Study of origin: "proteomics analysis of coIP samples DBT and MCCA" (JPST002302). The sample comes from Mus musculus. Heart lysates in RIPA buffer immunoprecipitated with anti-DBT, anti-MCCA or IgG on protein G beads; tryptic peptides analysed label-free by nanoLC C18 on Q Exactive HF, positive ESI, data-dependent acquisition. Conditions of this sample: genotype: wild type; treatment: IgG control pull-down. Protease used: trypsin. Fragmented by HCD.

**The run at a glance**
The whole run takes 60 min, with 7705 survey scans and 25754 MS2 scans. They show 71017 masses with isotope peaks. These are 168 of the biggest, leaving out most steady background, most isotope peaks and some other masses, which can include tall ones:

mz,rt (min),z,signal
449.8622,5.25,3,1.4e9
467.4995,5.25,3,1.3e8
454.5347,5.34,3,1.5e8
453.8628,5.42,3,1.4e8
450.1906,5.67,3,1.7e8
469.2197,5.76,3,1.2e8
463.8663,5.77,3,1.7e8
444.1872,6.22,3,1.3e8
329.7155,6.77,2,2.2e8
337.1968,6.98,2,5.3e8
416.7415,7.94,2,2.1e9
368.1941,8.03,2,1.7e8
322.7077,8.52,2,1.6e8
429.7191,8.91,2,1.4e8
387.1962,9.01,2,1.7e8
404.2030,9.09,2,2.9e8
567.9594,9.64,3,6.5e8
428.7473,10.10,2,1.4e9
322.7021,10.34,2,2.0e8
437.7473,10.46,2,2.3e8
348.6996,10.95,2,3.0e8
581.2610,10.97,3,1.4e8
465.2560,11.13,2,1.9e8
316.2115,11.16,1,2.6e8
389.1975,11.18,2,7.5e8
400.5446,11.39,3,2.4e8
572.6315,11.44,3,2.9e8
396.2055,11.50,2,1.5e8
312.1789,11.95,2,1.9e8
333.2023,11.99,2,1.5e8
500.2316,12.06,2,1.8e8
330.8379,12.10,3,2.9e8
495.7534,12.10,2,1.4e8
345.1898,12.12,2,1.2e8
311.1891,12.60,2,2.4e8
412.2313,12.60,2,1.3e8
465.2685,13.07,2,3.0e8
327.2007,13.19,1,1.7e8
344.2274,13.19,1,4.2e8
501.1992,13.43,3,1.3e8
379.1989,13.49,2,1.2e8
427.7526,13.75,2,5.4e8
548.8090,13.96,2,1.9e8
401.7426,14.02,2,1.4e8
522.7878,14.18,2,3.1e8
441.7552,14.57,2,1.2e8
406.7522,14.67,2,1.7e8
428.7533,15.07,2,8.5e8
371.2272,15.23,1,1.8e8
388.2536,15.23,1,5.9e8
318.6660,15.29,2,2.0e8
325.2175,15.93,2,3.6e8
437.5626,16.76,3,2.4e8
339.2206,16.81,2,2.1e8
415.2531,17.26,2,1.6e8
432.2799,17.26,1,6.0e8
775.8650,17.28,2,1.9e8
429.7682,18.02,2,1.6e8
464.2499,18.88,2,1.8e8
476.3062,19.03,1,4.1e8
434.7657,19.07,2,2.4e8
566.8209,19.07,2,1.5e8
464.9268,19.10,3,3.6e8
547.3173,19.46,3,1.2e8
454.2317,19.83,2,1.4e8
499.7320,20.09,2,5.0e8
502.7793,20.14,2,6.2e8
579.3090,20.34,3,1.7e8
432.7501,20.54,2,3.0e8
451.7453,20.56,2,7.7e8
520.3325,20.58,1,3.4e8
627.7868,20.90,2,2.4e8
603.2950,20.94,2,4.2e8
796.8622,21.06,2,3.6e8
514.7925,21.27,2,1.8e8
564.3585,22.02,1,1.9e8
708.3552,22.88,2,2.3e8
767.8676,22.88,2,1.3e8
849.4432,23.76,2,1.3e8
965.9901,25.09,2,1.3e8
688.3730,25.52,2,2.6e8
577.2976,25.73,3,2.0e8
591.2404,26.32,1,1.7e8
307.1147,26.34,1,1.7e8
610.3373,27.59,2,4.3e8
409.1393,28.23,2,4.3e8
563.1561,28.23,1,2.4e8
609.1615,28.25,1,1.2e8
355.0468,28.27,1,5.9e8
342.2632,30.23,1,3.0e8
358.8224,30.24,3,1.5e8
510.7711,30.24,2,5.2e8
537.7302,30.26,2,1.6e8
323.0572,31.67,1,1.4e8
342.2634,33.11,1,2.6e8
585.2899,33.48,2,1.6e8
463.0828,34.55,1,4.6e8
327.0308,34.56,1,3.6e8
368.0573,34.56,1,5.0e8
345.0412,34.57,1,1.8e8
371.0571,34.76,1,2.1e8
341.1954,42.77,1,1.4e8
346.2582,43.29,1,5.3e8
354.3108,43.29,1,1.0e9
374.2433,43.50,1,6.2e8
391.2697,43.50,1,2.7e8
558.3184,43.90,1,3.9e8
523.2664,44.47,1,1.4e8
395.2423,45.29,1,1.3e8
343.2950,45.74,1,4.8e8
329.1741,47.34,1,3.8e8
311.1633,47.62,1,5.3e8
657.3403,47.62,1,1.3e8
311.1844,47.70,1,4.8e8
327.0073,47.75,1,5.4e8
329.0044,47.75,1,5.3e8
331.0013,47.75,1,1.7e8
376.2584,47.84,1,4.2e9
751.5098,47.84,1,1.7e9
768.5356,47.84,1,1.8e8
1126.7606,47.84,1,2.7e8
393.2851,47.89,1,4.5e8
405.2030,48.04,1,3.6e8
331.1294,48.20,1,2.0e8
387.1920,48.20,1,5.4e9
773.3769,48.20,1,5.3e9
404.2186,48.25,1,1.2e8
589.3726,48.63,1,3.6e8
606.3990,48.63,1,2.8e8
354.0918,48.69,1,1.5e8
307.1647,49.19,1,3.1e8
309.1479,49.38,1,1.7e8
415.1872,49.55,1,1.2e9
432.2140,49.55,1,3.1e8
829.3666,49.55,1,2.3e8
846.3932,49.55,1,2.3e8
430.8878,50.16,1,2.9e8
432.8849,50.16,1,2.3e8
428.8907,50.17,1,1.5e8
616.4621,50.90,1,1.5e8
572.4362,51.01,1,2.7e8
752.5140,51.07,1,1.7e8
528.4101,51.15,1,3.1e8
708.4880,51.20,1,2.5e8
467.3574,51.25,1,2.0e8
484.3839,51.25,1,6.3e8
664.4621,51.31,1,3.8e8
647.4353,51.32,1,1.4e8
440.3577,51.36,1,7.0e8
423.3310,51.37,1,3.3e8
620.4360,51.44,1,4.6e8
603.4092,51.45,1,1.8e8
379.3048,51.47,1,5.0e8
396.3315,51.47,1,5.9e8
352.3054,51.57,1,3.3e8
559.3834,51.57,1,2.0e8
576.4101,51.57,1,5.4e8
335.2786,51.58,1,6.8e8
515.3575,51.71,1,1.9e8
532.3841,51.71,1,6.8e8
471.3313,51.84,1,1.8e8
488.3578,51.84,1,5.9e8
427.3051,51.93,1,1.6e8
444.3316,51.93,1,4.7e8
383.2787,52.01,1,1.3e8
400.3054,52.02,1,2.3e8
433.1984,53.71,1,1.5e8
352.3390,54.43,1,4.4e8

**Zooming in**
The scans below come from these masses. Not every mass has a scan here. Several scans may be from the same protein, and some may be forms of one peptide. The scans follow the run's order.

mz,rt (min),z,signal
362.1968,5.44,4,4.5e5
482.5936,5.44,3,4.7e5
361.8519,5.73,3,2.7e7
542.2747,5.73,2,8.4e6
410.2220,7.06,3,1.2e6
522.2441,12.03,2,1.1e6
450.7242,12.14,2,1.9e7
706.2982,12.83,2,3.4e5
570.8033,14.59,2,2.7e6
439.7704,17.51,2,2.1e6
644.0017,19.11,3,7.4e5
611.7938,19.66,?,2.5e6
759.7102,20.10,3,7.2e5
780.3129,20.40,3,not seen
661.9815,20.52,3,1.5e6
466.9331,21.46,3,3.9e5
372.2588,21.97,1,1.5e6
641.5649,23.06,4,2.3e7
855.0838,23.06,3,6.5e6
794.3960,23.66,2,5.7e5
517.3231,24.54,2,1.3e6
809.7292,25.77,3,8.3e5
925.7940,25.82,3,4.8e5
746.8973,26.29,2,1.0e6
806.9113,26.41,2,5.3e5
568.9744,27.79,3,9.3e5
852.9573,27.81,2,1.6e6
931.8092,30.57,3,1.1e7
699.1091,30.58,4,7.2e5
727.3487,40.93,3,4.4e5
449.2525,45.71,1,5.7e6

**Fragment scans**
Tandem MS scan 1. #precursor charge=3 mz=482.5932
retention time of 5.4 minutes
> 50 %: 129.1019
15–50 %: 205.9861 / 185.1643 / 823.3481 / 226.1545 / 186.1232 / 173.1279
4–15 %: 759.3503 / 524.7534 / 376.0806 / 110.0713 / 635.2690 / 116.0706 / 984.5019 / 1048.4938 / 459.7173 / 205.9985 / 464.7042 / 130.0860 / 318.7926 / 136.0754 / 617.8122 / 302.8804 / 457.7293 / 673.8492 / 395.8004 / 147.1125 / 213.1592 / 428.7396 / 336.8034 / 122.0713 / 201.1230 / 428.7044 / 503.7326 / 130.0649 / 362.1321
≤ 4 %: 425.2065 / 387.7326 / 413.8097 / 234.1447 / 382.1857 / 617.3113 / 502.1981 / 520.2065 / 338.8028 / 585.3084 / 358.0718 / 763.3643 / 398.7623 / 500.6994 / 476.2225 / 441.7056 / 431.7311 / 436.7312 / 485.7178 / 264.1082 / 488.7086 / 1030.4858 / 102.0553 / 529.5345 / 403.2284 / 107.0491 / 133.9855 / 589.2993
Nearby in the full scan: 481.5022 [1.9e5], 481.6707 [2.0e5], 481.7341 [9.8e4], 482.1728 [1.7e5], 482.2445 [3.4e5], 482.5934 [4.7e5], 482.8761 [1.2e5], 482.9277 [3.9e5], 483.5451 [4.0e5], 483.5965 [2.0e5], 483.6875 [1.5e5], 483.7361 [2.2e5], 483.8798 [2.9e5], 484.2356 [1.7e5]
Assigned peaks: 147.11 y_1; 234.14 y_2; 823.35 y_7; 476.22 y_8^2; 1048.49 y_9; 524.75 y_9^2; 617.31 y_11^2; 673.85 y_12^2; 213.16 b_2; 129.10 y_1-H2O; 130.09 y_1-NH3; 759.35 y_7-CH4SO; 984.50 y_9-CH4SO; 1030.49 y_9-H2O; 585.31 y_11-CH4SO^2; 185.16 a_2; 102.06 imm(E)
Best match: VLGKPKPEEM[Oxidation]SSK
Chance of being right: 0.99
Protein: Myosin light chain 4 (Myl4, P09541)

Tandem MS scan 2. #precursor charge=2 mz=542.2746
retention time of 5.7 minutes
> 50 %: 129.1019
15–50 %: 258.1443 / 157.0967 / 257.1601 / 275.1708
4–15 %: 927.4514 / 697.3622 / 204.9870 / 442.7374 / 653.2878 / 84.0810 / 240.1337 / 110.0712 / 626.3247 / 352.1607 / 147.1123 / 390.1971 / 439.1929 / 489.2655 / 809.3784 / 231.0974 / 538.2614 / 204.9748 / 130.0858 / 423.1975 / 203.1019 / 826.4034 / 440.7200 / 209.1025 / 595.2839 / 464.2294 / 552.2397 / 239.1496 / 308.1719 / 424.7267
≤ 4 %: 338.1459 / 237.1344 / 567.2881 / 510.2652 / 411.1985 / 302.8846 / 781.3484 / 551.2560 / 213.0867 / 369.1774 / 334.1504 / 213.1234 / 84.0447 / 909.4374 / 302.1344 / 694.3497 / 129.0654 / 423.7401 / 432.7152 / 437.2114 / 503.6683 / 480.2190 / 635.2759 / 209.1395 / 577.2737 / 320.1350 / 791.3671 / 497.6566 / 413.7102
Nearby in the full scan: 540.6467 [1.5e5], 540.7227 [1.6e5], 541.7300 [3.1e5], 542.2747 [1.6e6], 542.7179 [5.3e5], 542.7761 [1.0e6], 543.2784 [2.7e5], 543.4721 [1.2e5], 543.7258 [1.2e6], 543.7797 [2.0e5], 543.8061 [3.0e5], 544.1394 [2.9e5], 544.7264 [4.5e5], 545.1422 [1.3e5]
Assigned peaks: 147.11 y_1; 275.17 y_2; 390.20 y_3; 489.27 y_4; 626.32 y_5; 697.36 y_6; 826.40 y_7; 413.71 y_7^2; 927.45 y_8; 464.23 y_8^2; 157.10 b_2; 258.14 b_3; 595.28 b_6; 694.35 b_7; 809.38 b_8; 130.09 y_1-NH3; 257.16 y_2-H2O; 909.44 y_8-H2O; 240.13 b_3-H2O; 369.18 b_4-H2O; 577.27 b_6-H2O; 791.37 b_8-H2O; 129.10 a_2; 567.29 a_6; 203.10 TE-CO internal; 209.10 AH internal; 209.14 HV-CO internal; 213.09 TE-H2O internal; 231.10 TE internal; 237.13 HV internal; 302.13 TEA internal; 308.17 AHV internal; 320.14 EAH-H2O internal; 338.15 EAH internal; 352.16 HVD internal; 423.20 AHVD internal; 437.21 EAHV internal; 439.19 TEAH internal; 480.22 HVDQ internal; 84.04 imm(E-H2O); 84.08 imm(K-NH3); 110.07 imm(H)
Best match: GVTEAHVDQK
Chance of being right: 0.99
Protein: Glutamine amidotransferase-like class 1 domain-containing protein 3, mitochondrial (Gatd3, Q9D172)

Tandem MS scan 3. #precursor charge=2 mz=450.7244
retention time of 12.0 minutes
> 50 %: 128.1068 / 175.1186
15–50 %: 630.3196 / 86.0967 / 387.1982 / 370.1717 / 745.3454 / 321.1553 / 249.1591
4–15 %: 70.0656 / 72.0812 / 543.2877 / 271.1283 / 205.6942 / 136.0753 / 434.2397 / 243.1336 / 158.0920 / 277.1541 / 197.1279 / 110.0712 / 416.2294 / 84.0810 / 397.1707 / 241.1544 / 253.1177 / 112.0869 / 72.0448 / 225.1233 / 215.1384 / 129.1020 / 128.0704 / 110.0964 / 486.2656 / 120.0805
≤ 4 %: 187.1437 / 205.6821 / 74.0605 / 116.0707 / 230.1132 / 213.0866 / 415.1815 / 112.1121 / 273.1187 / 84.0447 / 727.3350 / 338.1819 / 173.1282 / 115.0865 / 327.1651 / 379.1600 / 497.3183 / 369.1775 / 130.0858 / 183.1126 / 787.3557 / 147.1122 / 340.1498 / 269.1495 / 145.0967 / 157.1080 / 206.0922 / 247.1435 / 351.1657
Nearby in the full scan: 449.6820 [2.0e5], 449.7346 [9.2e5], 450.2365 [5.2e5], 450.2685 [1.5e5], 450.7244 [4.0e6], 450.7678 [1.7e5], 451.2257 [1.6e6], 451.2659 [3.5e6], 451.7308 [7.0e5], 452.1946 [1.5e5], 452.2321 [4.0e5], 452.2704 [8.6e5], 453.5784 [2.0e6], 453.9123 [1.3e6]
Assigned peaks: 175.12 y_1; 387.20 y_3; 486.27 y_4; 543.29 y_5; 630.32 y_6; 745.35 y_7; 271.13 b_2; 415.18 b_4; 157.11 y_1-H2O; 158.09 y_1-NH3; 273.12 y_2-NH3; 370.17 y_3-NH3; 727.34 y_7-H2O; 253.12 b_2-H2O; 340.15 b_3-H2O; 397.17 b_4-H2O; 128.11 a_1; 243.13 a_2; 197.13 VP internal; 213.09 PD internal; 369.18 GVPD internal; 70.07 imm(P); 72.08 imm(V); 86.10 imm(L/I); 112.09 imm(R-NH3)
Best match: [Acetyl]-LDSGVPDR
Chance of being right: 0.85
Protein: Immmunoglobulin light chain variable region (U5JE44)

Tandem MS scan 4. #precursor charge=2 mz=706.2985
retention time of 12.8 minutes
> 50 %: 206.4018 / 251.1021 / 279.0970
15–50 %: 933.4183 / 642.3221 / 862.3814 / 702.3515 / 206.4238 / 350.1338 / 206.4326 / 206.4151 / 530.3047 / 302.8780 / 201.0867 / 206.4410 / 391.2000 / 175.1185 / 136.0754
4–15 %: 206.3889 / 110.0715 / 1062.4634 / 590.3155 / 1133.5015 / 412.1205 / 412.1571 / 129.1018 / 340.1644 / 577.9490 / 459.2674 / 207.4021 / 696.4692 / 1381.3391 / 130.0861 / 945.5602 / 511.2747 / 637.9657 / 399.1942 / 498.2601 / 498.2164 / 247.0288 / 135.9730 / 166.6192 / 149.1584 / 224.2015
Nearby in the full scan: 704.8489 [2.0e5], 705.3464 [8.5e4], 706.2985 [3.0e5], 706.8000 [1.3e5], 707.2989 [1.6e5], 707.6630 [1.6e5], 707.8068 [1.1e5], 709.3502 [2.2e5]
Assigned peaks: 175.12 y_1; 459.27 y_5; 530.30 y_6; 702.35 y_8; 862.38 y_9; 933.42 y_10; 1062.46 y_11; 1133.50 y_12; 279.10 b_2; 350.13 b_3; 251.10 a_2; 201.09 AE internal; 136.08 imm(Y)
Best match: DYAEAC[Carbamidomethyl]GDAAAAAR
Chance of being right: 0.99
Protein: Mitochondrial import inner membrane translocase subunit Tim29 (Timm29, Q8BGX2)

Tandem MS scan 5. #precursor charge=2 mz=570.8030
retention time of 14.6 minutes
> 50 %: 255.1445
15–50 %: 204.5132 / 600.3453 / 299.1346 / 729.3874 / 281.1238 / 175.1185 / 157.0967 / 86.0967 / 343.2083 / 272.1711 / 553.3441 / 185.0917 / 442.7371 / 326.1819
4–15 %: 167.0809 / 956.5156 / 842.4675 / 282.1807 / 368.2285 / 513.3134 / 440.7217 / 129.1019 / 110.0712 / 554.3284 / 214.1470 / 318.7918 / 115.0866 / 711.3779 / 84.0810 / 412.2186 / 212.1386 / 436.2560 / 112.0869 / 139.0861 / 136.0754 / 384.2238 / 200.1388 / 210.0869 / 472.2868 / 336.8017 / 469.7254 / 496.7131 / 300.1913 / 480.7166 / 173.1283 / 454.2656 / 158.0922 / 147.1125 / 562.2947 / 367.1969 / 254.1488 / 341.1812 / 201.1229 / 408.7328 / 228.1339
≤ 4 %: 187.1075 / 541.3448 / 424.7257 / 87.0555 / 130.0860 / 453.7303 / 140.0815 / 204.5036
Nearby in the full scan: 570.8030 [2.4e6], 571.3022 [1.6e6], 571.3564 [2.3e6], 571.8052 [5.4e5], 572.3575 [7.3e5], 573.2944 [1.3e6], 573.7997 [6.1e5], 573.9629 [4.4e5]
Assigned peaks: 175.12 y_1; 343.21 y_3; 513.31 y_5; 600.35 y_6; 729.39 y_7; 842.47 y_8; 956.52 y_9; 185.09 b_2; 299.13 b_3; 412.22 b_4; 158.09 y_1-NH3; 326.18 y_3-NH3; 711.38 y_7-H2O; 167.08 b_2-H2O; 281.12 b_3-H2O; 157.10 a_2; 384.22 a_4; 562.29 precursor-NH3^2; 200.14 NL-CO internal; 228.13 NL internal; 282.18 IPA internal; 86.10 imm(L/I); 87.06 imm(N); 112.09 imm(R-NH3)
Best match: [Delta:H(2)C(2)]-ASNLESGIPAR
Chance of being right: 0.85
Protein: Anti-lox-1 15C4 light chain (A0A097PUG4)

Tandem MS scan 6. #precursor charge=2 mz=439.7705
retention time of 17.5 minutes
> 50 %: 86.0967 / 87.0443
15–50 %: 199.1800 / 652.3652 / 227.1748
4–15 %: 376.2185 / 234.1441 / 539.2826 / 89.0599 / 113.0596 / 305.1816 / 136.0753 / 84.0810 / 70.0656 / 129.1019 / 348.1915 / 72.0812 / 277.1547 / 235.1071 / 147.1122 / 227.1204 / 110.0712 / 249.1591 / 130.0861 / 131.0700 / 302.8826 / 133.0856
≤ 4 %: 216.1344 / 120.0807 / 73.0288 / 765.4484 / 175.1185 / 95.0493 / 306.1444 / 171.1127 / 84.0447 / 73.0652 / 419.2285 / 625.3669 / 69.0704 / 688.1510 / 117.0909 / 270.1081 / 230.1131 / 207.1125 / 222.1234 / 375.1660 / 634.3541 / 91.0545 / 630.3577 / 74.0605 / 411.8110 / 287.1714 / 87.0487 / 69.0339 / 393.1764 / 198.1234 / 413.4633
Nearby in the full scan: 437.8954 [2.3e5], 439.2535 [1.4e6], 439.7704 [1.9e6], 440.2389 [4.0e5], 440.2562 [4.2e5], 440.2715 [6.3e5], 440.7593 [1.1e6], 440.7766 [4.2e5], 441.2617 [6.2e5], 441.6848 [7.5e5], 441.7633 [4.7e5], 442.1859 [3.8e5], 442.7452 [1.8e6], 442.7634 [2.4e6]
Assigned peaks: 147.11 y_1; 234.14 y_2; 305.18 y_3; 376.22 y_4; 539.28 y_5; 652.37 y_6; 765.45 y_7; 227.17 b_2; 129.10 y_1-H2O; 130.09 y_1-NH3; 216.13 y_2-H2O; 287.17 y_3-H2O; 634.35 y_6-H2O; 199.18 a_2; 207.11 YA-CO internal; 230.11 AAS internal; 235.11 YA internal; 249.16 IY-CO internal; 277.15 IY internal; 306.14 YAA internal; 348.19 IYA internal; 393.18 YAAS internal; 419.23 IYAA internal; 84.08 imm(K-NH3); 86.10 imm(L/I); 136.08 imm(Y)
Best match: LLIYAASK
Chance of being right: 0.99
Protein: a variant or close relative of Anti-lox-1 15C4 light chain (A0A097PUG4)

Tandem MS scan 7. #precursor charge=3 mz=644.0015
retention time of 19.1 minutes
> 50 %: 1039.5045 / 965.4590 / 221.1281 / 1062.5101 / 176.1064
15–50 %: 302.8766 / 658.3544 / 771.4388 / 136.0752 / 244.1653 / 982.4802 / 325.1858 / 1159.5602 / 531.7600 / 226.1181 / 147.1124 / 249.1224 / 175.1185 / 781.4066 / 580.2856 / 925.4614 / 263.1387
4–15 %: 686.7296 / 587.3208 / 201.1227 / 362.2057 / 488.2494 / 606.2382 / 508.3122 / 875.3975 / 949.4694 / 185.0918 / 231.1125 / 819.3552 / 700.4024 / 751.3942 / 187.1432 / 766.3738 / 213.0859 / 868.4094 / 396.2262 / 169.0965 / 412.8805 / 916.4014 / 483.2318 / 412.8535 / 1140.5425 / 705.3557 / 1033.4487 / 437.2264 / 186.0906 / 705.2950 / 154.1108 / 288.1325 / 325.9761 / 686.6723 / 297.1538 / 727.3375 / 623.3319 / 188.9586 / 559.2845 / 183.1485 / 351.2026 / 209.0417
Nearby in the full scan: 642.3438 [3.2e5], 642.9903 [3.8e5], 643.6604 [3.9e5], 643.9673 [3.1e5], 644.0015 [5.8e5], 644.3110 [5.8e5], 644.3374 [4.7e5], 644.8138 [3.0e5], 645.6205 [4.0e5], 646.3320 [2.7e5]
Assigned peaks: 147.11 y_1; 868.41 y_7; 965.46 y_8; 483.23 y_8^2; 1062.51 y_9; 531.76 y_9^2; 1159.56 y_10; 580.29 y_10^2; 169.10 b_2; 297.15 b_3; 396.23 b_4; 559.28 b_5; 658.35 b_6; 771.44 b_7; 325.19 PQV internal; 362.21 VYV internal; 488.25 PQVY internal; 587.32 PQVYV internal; 700.40 PQVYVL internal; 136.08 imm(Y)
Best match: APQVYVLPPPAEEM[Dioxidation]TKK
Chance of being right: 0.75
Protein: Ig-like domain-containing protein (Q9D8L4), if the peptide is right

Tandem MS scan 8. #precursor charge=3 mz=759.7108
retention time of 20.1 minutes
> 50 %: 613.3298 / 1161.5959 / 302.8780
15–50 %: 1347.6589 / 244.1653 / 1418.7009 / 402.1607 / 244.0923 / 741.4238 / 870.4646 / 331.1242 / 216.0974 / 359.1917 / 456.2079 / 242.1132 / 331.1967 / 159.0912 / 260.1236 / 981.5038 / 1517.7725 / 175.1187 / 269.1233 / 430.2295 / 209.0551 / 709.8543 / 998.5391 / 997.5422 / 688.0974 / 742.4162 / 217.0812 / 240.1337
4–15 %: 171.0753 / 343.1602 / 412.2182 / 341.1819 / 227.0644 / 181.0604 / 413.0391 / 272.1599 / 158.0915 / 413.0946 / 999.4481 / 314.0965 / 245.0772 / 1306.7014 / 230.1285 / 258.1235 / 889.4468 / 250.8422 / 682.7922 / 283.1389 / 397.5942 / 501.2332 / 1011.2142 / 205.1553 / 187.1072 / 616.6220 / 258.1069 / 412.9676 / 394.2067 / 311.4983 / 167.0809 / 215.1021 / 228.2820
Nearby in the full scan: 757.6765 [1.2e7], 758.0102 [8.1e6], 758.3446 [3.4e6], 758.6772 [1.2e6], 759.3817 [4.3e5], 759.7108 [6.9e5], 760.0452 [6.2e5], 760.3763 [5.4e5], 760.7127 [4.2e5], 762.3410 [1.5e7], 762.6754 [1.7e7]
Assigned peaks: 244.17 y_2; 331.20 y_3; 230.13 y_4^2; 613.33 y_6; 741.42 y_7; 870.46 y_8; 1161.60 y_10; 1347.66 y_11; 1418.70 y_12; 709.85 y_12^2; 1517.77 y_13; 402.16 b_4; 501.23 b_5; 981.50 y_9-NH3; 269.12 b_3-H2O; 187.11 VS internal; 215.10 DV internal; 216.10 SQ internal; 242.11 STA-H2O internal; 244.09 QD internal; 258.11 QQ[Deamidated] internal; 258.12 AW internal; 260.12 STA internal; 272.16 TAV internal; 283.14 PGQ internal; 331.12 SQD internal; 343.16 QDV internal; 359.19 VSTA internal; 412.22 Q[Deamidated]KPG internal; 159.09 imm(W)
Best match: ASQDVSTAVAWYQQ[Deamidated]KPGQSPK
Chance of being right: 0.98
Protein: Immunoglobulin kappa chain variable 6-25 (Igkv6-25, A0A140T8N7)

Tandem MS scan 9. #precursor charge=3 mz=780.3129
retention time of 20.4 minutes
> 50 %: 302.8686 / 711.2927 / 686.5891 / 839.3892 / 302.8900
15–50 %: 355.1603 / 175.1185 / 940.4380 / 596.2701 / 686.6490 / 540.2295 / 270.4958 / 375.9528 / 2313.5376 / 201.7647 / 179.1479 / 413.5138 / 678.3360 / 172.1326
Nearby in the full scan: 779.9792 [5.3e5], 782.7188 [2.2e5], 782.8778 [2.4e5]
Assigned peaks: -
Best match: unassigned

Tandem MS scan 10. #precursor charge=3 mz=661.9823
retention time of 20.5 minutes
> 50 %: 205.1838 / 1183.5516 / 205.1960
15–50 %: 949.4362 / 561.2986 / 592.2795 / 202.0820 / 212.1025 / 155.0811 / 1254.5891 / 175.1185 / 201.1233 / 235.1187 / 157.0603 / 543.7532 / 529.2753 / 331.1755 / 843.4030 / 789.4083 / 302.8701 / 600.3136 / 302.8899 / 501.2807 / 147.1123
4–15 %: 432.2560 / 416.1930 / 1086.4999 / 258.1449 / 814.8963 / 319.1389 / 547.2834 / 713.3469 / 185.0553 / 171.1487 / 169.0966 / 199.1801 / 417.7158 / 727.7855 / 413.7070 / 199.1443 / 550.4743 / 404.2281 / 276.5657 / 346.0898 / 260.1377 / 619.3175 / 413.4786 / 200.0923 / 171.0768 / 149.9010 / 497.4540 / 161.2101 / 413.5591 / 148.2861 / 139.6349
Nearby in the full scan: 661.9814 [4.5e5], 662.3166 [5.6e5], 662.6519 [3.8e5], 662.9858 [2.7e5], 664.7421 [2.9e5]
Assigned peaks: 175.12 y_1; 432.26 y_4; 561.30 y_5; 789.41 y_7; 949.44 y_8; 1086.50 y_9; 543.75 y_9^2; 1183.55 y_10; 592.28 y_10^2; 1254.59 y_11; 814.90 y_15^2; 843.40 y_16^2; 202.08 b_2; 185.06 b_2-NH3; 212.10 PGG internal; 258.14 GTV internal; 319.14 GGFG internal; 416.19 PGGFG internal; 529.28 PGGFGI internal
Best match: SNPGGFGIAPHC[Carbamidomethyl]LDEGTVR
Chance of being right: 0.99
Protein: Centromere protein V (Cenpv, Q9CXS4)

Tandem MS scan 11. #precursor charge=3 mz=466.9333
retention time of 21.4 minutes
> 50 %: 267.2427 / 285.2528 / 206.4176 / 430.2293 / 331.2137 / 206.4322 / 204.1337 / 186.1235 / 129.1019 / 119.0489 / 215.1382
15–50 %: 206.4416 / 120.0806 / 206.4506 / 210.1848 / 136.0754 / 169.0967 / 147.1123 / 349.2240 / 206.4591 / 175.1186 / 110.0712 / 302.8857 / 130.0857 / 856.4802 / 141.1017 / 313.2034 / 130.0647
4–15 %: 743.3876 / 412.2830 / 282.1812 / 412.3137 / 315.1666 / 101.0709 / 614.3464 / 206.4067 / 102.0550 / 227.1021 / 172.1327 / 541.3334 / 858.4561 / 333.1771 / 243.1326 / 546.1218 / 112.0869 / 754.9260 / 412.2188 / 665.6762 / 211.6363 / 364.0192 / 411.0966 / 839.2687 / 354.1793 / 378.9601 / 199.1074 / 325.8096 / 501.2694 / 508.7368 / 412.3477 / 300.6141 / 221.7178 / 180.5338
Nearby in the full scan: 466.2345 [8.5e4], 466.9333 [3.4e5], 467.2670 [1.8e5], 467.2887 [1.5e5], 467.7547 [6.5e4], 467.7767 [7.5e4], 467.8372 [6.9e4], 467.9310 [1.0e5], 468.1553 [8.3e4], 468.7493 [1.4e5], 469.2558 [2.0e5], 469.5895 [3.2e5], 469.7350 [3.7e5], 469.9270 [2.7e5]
Assigned peaks: 147.11 y_1; 204.13 y_2; 333.18 y_3; 614.35 y_6; 743.39 y_7; 430.23 b_4; 856.48 b_8; 129.10 y_1-H2O; 130.09 y_1-NH3; 186.12 y_2-H2O; 315.17 y_3-H2O; 412.22 b_4-H2O; 101.07 imm(Q); 102.06 imm(E)
Best match: TQSLLLEAIPEGK
Chance of being right: 0.99
Protein: Zinc finger FYVE domain-containing protein 26 (Zfyve26, Q5DU37)

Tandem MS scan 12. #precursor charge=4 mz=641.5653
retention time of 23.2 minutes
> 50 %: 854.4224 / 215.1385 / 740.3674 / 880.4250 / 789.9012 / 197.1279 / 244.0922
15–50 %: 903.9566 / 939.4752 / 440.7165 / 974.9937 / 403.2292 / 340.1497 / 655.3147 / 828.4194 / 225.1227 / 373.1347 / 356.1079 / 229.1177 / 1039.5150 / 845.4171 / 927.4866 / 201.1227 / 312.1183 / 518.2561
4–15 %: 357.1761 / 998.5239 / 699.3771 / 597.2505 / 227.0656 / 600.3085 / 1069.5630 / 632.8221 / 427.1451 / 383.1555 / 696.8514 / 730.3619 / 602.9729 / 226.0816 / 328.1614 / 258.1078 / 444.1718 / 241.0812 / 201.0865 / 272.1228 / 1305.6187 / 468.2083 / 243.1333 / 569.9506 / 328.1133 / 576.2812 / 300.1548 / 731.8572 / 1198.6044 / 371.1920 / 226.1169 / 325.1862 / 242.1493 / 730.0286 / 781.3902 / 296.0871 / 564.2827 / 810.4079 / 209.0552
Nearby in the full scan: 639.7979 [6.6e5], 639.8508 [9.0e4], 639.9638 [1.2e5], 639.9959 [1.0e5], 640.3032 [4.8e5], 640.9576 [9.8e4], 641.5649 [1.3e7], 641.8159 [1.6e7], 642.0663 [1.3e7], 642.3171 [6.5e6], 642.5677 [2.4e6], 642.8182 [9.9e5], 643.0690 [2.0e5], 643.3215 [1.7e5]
Assigned peaks: 403.23 y_3; 518.26 y_4; 655.31 y_5; 328.16 y_5^2; 880.43 y_7; 440.72 y_7^2; 576.28 y_9^2; 632.82 y_10^2; 696.85 y_11^2; 740.37 y_12^2; 789.90 y_13^2; 854.42 y_14^2; 569.95 y_14^3; 903.96 y_15^2; 602.97 y_15^3; 939.48 y_16^2; 974.99 y_17^2; 1039.52 y_18^2; 243.13 b_2; 731.86 y_12-NH3^2; 781.39 y_13-NH3^2; 845.42 y_14-H2O^2; 225.12 b_2-H2O; 340.15 b_3-H2O; 468.21 b_4-H2O; 597.25 b_5-H2O; 215.14 a_2; 201.09 EA internal; 201.12 ID-CO internal; 226.12 PQ internal; 229.12 ID internal; 242.15 QL internal; 244.09 DQ internal; 258.11 QE internal; 272.12 EAA internal; 300.15 AVE internal; 357.18 IDQ internal; 371.19 EAAV internal; 373.13 DQE internal; 444.17 DQEA internal
Best match: EIDQEAAVEVSQLRDPQHDLDR
Chance of being right: 0.99
Protein: Cytochrome b-c1 complex subunit Rieske, mitochondrial (Uqcrfs1, Q9CR68)

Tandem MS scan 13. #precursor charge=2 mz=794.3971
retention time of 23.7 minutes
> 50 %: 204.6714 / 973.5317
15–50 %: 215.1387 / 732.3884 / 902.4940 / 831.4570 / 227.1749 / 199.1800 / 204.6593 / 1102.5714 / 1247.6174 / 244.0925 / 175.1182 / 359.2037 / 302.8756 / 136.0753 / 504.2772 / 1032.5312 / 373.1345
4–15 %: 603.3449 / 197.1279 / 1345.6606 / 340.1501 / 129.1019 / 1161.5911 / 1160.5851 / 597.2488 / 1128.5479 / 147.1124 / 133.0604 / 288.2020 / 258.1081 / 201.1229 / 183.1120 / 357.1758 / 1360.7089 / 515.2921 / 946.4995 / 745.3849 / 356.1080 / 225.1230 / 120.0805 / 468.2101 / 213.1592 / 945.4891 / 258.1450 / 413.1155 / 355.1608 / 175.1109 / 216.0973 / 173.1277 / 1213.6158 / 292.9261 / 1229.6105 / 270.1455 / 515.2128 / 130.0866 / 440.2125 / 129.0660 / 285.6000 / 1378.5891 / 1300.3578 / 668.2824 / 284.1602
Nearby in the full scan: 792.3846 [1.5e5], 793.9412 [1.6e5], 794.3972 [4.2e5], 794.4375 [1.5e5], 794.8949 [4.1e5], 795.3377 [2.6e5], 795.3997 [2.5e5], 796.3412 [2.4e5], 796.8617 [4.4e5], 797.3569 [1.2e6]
Assigned peaks: 175.12 y_1; 288.20 y_2; 504.28 y_4; 603.34 y_5; 732.39 y_6; 831.46 y_7; 902.49 y_8; 973.53 y_9; 1102.57 y_10; 1345.66 y_12; 1213.62 y_11-NH3; 225.12 b_2-H2O; 340.15 b_3-H2O; 468.21 b_4-H2O; 597.25 b_5-H2O; 668.28 b_6-H2O; 215.14 a_2; 357.18 IDQ internal; 373.13 DQE internal
Best match: EIDQEAAVEVSQ[Deamidated]LR
Chance of being right: 0.98
Protein: Cytochrome b-c1 complex subunit Rieske, mitochondrial (Uqcrfs1, Q9CR68)

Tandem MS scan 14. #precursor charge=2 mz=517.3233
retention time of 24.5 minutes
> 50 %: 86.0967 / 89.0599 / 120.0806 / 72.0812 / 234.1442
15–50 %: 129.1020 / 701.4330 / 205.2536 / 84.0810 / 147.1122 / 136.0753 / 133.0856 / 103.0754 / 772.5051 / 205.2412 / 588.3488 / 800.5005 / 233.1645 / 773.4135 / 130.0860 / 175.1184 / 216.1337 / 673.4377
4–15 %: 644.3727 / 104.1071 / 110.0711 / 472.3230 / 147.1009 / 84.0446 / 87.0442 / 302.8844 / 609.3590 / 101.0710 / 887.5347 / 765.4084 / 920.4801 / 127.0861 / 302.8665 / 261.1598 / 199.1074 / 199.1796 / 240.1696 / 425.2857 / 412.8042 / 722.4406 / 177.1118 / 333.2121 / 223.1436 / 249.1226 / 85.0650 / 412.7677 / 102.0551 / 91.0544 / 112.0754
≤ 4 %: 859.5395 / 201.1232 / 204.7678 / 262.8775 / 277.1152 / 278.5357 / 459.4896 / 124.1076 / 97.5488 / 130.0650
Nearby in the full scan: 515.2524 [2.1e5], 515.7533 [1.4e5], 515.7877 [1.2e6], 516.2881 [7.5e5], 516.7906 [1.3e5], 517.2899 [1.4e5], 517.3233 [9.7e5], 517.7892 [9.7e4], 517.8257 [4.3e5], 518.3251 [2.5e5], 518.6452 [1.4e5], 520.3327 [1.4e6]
Assigned peaks: 147.11 y_1; 234.14 y_2; 333.21 y_3; 609.36 y_5; 722.44 y_6; 425.29 b_3; 588.35 b_4; 701.43 b_5; 800.50 b_6; 887.53 b_7; 129.10 y_1-H2O; 130.09 y_1-NH3; 216.13 y_2-H2O; 673.44 a_5; 772.51 a_6; 859.54 a_7; 72.08 imm(V); 84.08 imm(K-NH3); 86.10 imm(L/I); 136.08 imm(Y)
Best match: [Acetyl]-RLIYLVSK
Chance of being right: 0.75
Protein: Immmunoglobulin light chain variable region (U5JE44), if the peptide is right

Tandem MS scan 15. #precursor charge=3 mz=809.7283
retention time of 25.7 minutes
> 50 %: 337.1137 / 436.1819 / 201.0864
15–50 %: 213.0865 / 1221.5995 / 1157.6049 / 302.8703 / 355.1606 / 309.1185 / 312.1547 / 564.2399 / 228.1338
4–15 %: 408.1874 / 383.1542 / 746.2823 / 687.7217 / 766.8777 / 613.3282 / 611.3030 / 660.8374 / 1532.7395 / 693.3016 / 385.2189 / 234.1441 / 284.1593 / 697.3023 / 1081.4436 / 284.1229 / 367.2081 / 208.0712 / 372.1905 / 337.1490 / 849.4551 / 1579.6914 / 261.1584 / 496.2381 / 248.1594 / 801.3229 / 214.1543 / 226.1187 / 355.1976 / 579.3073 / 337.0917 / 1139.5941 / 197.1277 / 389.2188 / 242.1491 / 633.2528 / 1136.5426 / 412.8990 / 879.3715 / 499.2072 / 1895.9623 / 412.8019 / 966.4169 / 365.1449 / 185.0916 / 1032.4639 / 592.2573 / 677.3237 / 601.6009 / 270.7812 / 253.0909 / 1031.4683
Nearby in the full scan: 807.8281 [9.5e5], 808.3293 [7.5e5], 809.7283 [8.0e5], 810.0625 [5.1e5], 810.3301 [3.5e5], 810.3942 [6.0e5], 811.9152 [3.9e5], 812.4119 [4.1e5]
Assigned peaks: 248.16 y_2; 385.22 y_3; 613.33 y_5; 849.46 y_7; 1221.60 y_10; 611.30 y_10^2; 660.84 y_11^2; 1532.74 y_13; 766.88 y_13^2; 337.11 b_4; 436.18 b_5; 564.24 b_6; 677.32 b_7; 367.21 y_3-H2O; 1157.60 y_10-CH4SO; 579.31 y_10-CH4SO^2; 309.12 a_4; 408.19 a_5; 284.12 APD internal; 312.15 PDV internal; 389.22 QIF internal
Best match: GGAEVQIFAPDVPQM[Oxidation]HVIDHTK, carrying a sodium ion in place of a proton (+21.982 Da) at an undetermined site
Chance of being right: 0.85
Other candidates: GGAEVQIFAPDVP[Oxidation]QMHVIDHTK with a sodium ion in place of a proton (+21.982 Da) (unlocalised) - 0.05
Protein: Glutamine amidotransferase-like class 1 domain-containing protein 3, mitochondrial (Gatd3, Q9D172)

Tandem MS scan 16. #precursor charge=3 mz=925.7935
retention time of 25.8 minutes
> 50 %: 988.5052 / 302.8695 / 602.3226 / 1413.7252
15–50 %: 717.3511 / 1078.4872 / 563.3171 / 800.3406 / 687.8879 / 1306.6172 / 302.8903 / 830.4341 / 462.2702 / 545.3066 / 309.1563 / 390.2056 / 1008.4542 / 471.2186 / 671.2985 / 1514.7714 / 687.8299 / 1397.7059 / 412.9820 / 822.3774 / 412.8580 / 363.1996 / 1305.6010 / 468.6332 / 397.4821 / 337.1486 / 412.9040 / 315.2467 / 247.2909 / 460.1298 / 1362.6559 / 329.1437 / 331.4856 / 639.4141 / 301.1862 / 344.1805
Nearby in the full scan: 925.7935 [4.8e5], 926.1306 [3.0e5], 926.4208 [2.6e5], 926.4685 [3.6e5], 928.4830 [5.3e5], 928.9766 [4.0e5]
Assigned peaks: 602.32 y_5; 717.35 y_6; 830.43 y_7; 988.51 y_9; 1413.73 y_14; 1514.77 y_15; 329.14 b_3; 471.22 b_5; 671.30 b_7; 800.34 b_8; 1362.66 b_14; 363.20 PPPA internal; 462.27 PPPAV internal; 563.32 PPPAVT internal
Best match: AQEAAAEEPPPAVTPAASVSALDLGEQR
Chance of being right: 0.90
Protein: Centromere protein V (Cenpv, Q9CXS4)

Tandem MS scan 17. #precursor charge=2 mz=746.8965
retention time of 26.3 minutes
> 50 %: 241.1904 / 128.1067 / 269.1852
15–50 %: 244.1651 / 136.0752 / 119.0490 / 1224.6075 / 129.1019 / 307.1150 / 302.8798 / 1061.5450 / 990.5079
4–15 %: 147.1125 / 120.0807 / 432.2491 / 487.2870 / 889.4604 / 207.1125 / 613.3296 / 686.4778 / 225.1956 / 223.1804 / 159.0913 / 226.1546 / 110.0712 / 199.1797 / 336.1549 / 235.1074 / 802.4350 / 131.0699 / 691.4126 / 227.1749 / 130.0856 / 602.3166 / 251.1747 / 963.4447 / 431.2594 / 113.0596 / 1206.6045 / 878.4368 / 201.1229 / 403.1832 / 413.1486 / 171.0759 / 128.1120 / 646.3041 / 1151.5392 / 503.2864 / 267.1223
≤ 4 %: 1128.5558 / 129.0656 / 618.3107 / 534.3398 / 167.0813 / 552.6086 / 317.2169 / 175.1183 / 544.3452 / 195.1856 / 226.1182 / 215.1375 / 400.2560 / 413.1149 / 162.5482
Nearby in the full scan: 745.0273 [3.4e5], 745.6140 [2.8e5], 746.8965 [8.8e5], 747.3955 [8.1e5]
Assigned peaks: 147.11 y_1; 244.17 y_2; 400.26 y_4; 487.29 y_5; 602.32 y_6; 802.44 y_8; 889.46 y_9; 990.51 y_10; 1061.55 y_11; 1224.61 y_12; 269.19 b_2; 432.25 b_3; 503.29 b_4; 129.10 y_1-H2O; 130.09 y_1-NH3; 226.15 y_2-H2O; 1206.60 y_12-H2O; 251.17 b_2-H2O; 128.11 a_1; 241.19 a_2; 201.12 SL internal; 207.11 YA-CO internal; 235.11 YA internal; 336.15 YAT internal; 403.18 SSLD internal; 136.08 imm(Y)
Best match: [Acetyl]-LIYATSSLDSGVPK
Chance of being right: 0.80
Protein: Single-chain variable (Wgn-scFv, A0A1E1GJG6), if the peptide is right

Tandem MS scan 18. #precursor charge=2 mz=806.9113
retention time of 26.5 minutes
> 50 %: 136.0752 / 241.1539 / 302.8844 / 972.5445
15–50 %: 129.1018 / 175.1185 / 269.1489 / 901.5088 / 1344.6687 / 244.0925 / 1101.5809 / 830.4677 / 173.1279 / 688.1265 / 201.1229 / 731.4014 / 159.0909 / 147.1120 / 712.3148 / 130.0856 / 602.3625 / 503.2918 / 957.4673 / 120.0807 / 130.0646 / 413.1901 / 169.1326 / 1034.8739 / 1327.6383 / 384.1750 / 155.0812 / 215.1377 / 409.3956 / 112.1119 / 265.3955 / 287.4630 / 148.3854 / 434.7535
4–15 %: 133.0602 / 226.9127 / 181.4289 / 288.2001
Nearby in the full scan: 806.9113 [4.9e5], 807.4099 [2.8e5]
Assigned peaks: 175.12 y_1; 288.20 y_2; 503.29 y_4; 602.36 y_5; 731.40 y_6; 830.47 y_7; 901.51 y_8; 972.54 y_9; 1101.58 y_10; 1344.67 y_12; 269.15 b_2; 384.18 b_3; 712.31 b_6; 1327.64 y_12-NH3; 241.15 a_2; 244.09 DQ internal
Best match: [Delta:H(2)C(2)]-EIDQEAAVEVSQLR
Chance of being right: 0.90
Protein: Cytochrome b-c1 complex subunit Rieske, mitochondrial (Uqcrfs1, Q9CR68)

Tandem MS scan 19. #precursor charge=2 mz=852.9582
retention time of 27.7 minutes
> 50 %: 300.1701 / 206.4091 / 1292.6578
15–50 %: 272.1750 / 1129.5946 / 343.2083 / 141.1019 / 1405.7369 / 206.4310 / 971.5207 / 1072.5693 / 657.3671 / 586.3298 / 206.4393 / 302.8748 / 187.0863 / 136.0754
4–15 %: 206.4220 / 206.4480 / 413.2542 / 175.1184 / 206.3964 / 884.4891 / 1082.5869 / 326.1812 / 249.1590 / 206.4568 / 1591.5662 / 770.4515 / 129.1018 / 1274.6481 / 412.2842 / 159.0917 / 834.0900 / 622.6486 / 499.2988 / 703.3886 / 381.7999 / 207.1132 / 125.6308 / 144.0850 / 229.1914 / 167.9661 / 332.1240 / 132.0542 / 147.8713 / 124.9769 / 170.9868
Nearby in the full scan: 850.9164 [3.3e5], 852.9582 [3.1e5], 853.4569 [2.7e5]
Assigned peaks: 175.12 y_1; 343.21 y_3; 499.30 y_5; 586.33 y_6; 657.37 y_7; 770.45 y_8; 884.49 y_9; 971.52 y_10; 1072.57 y_11; 1129.59 y_12; 1292.66 y_13; 1405.74 y_14; 300.17 b_2; 413.25 b_3; 326.18 y_3-NH3; 1274.65 y_13-H2O; 272.18 a_2; 136.08 imm(Y); 159.09 imm(W)
Best match: LWIYGTSNLASGVPAR
Chance of being right: 0.99
Protein: Immunoglobulin kappa chain variable 4-51 (Igkv4-51, A0N8I8)

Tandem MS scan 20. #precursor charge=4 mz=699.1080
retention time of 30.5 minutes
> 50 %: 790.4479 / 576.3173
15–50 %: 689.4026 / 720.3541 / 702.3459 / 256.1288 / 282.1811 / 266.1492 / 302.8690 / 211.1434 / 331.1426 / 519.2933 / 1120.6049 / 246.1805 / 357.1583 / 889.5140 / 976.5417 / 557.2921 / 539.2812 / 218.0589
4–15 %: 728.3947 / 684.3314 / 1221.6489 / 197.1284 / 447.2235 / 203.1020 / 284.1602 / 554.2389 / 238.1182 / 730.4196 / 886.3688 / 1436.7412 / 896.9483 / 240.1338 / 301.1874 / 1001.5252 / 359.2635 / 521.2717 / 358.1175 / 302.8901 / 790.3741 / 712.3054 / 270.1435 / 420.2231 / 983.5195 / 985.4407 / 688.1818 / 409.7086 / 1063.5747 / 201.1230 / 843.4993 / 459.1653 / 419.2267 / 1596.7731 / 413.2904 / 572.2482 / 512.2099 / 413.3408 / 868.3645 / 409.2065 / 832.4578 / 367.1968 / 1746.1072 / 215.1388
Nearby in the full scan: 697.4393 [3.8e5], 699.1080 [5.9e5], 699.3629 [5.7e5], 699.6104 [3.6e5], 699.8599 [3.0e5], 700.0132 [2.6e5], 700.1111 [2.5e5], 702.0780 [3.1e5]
Assigned peaks: 246.18 y_2; 359.26 y_3; 519.29 y_4; 576.32 y_5; 689.40 y_6; 790.45 y_7; 889.51 y_8; 976.54 y_9; 1063.57 y_10; 1120.60 y_11; 1221.65 y_12; 1436.74 y_15; 1596.77 y_16; 896.95 y_18^2; 203.10 b_2; 557.29 b_6; 720.35 b_7; 1001.53 b_10; 790.37 y_16-NH3^2; 256.13 b_3-H2O; 539.28 b_6-H2O; 702.35 b_7-H2O; 983.52 b_10-H2O; 197.13 PV internal; 201.12 VT internal; 211.14 PL internal; 215.14 TL internal; 218.06 C[Carbamidomethyl]G internal; 266.15 PSV-H2O internal; 270.14 TAP internal; 282.18 PLA internal; 284.16 PSV internal; 331.14 LGC[Carbamidomethyl] internal; 357.16 PVC[Carbamidomethyl] internal; 447.22 PSVY internal; 572.25 PVC[Carbamidomethyl]GGT internal
Best match: TTAPSVYPLAPVC[Carbamidomethyl]GGTTGSSVTLGC[Carbamidomethyl]LVK
Chance of being right: 0.99
Protein: Ig-like domain-containing protein (Q9D8L4)

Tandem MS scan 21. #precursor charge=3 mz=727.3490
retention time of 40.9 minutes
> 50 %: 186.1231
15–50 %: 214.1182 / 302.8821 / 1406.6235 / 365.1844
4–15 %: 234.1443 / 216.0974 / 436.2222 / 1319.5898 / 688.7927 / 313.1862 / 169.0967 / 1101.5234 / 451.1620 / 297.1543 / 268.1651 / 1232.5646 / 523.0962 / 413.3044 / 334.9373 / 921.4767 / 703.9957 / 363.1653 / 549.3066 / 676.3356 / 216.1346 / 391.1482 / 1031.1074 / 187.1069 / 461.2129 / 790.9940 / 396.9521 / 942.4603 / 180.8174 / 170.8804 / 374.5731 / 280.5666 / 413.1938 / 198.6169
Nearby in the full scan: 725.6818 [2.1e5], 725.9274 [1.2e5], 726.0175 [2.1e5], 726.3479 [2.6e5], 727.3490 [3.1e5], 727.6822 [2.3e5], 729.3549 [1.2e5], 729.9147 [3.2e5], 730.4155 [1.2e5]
Assigned peaks: 234.14 y_2; 365.18 y_3; 436.22 y_4; 549.31 y_5; 1101.52 y_11; 1232.56 y_12; 1319.59 y_13; 1406.62 y_14; 214.12 b_2; 313.19 b_3; 216.13 y_2-H2O; 186.12 a_2; 169.10 VS-H2O internal; 187.11 VS internal; 216.10 SQ internal; 363.17 SQF internal
Best match: NVVSQFVSSMSASADVLAMSK with a sodium ion in place of a proton (+21.982 Da); the site is not settled
Chance of being right: 0.90
Protein: Cytochrome b-c1 complex subunit Rieske, mitochondrial (Uqcrfs1, Q9CR68)

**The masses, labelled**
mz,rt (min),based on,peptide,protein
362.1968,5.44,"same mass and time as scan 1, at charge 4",VLGKPKPEEM[Oxidation]SSK,Myl4
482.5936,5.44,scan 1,VLGKPKPEEM[Oxidation]SSK,Myl4
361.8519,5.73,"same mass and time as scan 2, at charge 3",GVTEAHVDQK,Gatd3
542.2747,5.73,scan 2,GVTEAHVDQK,Gatd3
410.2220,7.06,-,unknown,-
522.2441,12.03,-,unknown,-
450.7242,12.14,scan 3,[Acetyl]-LDSGVPDR,Immmunoglobulin light chain variable region (U5JE44)
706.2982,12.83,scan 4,DYAEAC[Carbamidomethyl]GDAAAAAR,Timm29
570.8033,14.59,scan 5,[Delta:H(2)C(2)]-ASNLESGIPAR,Anti-lox-1 15C4 light chain (A0A097PUG4)
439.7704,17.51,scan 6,LLIYAASK,a variant or close relative of Anti-lox-1 15C4 light chain (A0A097PUG4)
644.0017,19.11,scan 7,APQVYVLPPPAEEM[Dioxidation]TKK (uncertain),"Ig-like domain-containing protein (Q9D8L4), if the peptide is right"
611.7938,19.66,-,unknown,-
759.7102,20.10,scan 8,ASQDVSTAVAWYQQ[Deamidated]KPGQSPK,Igkv6-25
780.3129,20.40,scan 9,unknown,-
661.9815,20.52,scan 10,SNPGGFGIAPHC[Carbamidomethyl]LDEGTVR,Cenpv
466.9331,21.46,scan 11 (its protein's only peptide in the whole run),TQSLLLEAIPEGK,Zfyve26 (rests on one peptide)
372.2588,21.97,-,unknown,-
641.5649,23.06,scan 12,EIDQEAAVEVSQLRDPQHDLDR,Uqcrfs1
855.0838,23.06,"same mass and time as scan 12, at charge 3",EIDQEAAVEVSQLRDPQHDLDR,Uqcrfs1
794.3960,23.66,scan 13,EIDQEAAVEVSQ[Deamidated]LR,Uqcrfs1
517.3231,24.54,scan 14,[Acetyl]-RLIYLVSK (uncertain),"Immmunoglobulin light chain variable region (U5JE44), if the peptide is right"
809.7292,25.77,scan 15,"GGAEVQIFAPDVPQM[Oxidation]HVIDHTK and a sodium ion in place of a proton (+21.982 Da), position not fixed by the fragments (site uncertain)",Gatd3
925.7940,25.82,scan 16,AQEAAAEEPPPAVTPAASVSALDLGEQR,Cenpv
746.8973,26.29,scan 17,[Acetyl]-LIYATSSLDSGVPK (uncertain),"Wgn-scFv, if the peptide is right"
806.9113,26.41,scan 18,[Delta:H(2)C(2)]-EIDQEAAVEVSQLR,Uqcrfs1
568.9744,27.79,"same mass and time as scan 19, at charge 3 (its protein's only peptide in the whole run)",LWIYGTSNLASGVPAR,Igkv4-51 (rests on one peptide)
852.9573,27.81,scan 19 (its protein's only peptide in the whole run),LWIYGTSNLASGVPAR,Igkv4-51 (rests on one peptide)
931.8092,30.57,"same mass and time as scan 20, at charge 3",TTAPSVYPLAPVC[Carbamidomethyl]GGTTGSSVTLGC[Carbamidomethyl]LVK,Ig-like domain-containing protein (Q9D8L4)
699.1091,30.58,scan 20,TTAPSVYPLAPVC[Carbamidomethyl]GGTTGSSVTLGC[Carbamidomethyl]LVK,Ig-like domain-containing protein (Q9D8L4)
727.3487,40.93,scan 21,NVVSQFVSSMSASADVLAMSK with a sodium ion in place of a proton (+21.982 Da) (unlocalised),Uqcrfs1
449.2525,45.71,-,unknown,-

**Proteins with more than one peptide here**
- Scans 2 and 15: 2 peptides of Glutamine amidotransferase-like class 1 domain-containing protein 3, mitochondrial (Gatd3, Q9D172). These scans cover residues 71-92 and 222-231 of its 266 residues.
- Scans 5 and 6: 2 peptides of Anti-lox-1 15C4 light chain (A0A097PUG4) or of its close relatives.
- Scans 10 and 16: 2 peptides of Centromere protein V (Cenpv, Q9CXS4). These scans cover residues 65-92 and 206-224 of its 252 residues.
- Scans 12, 13, 18 and 21: 3 peptides of Cytochrome b-c1 complex subunit Rieske, mitochondrial (Uqcrfs1, Q9CR68). These scans cover residues 131-151 and 183-204 of its 274 residues.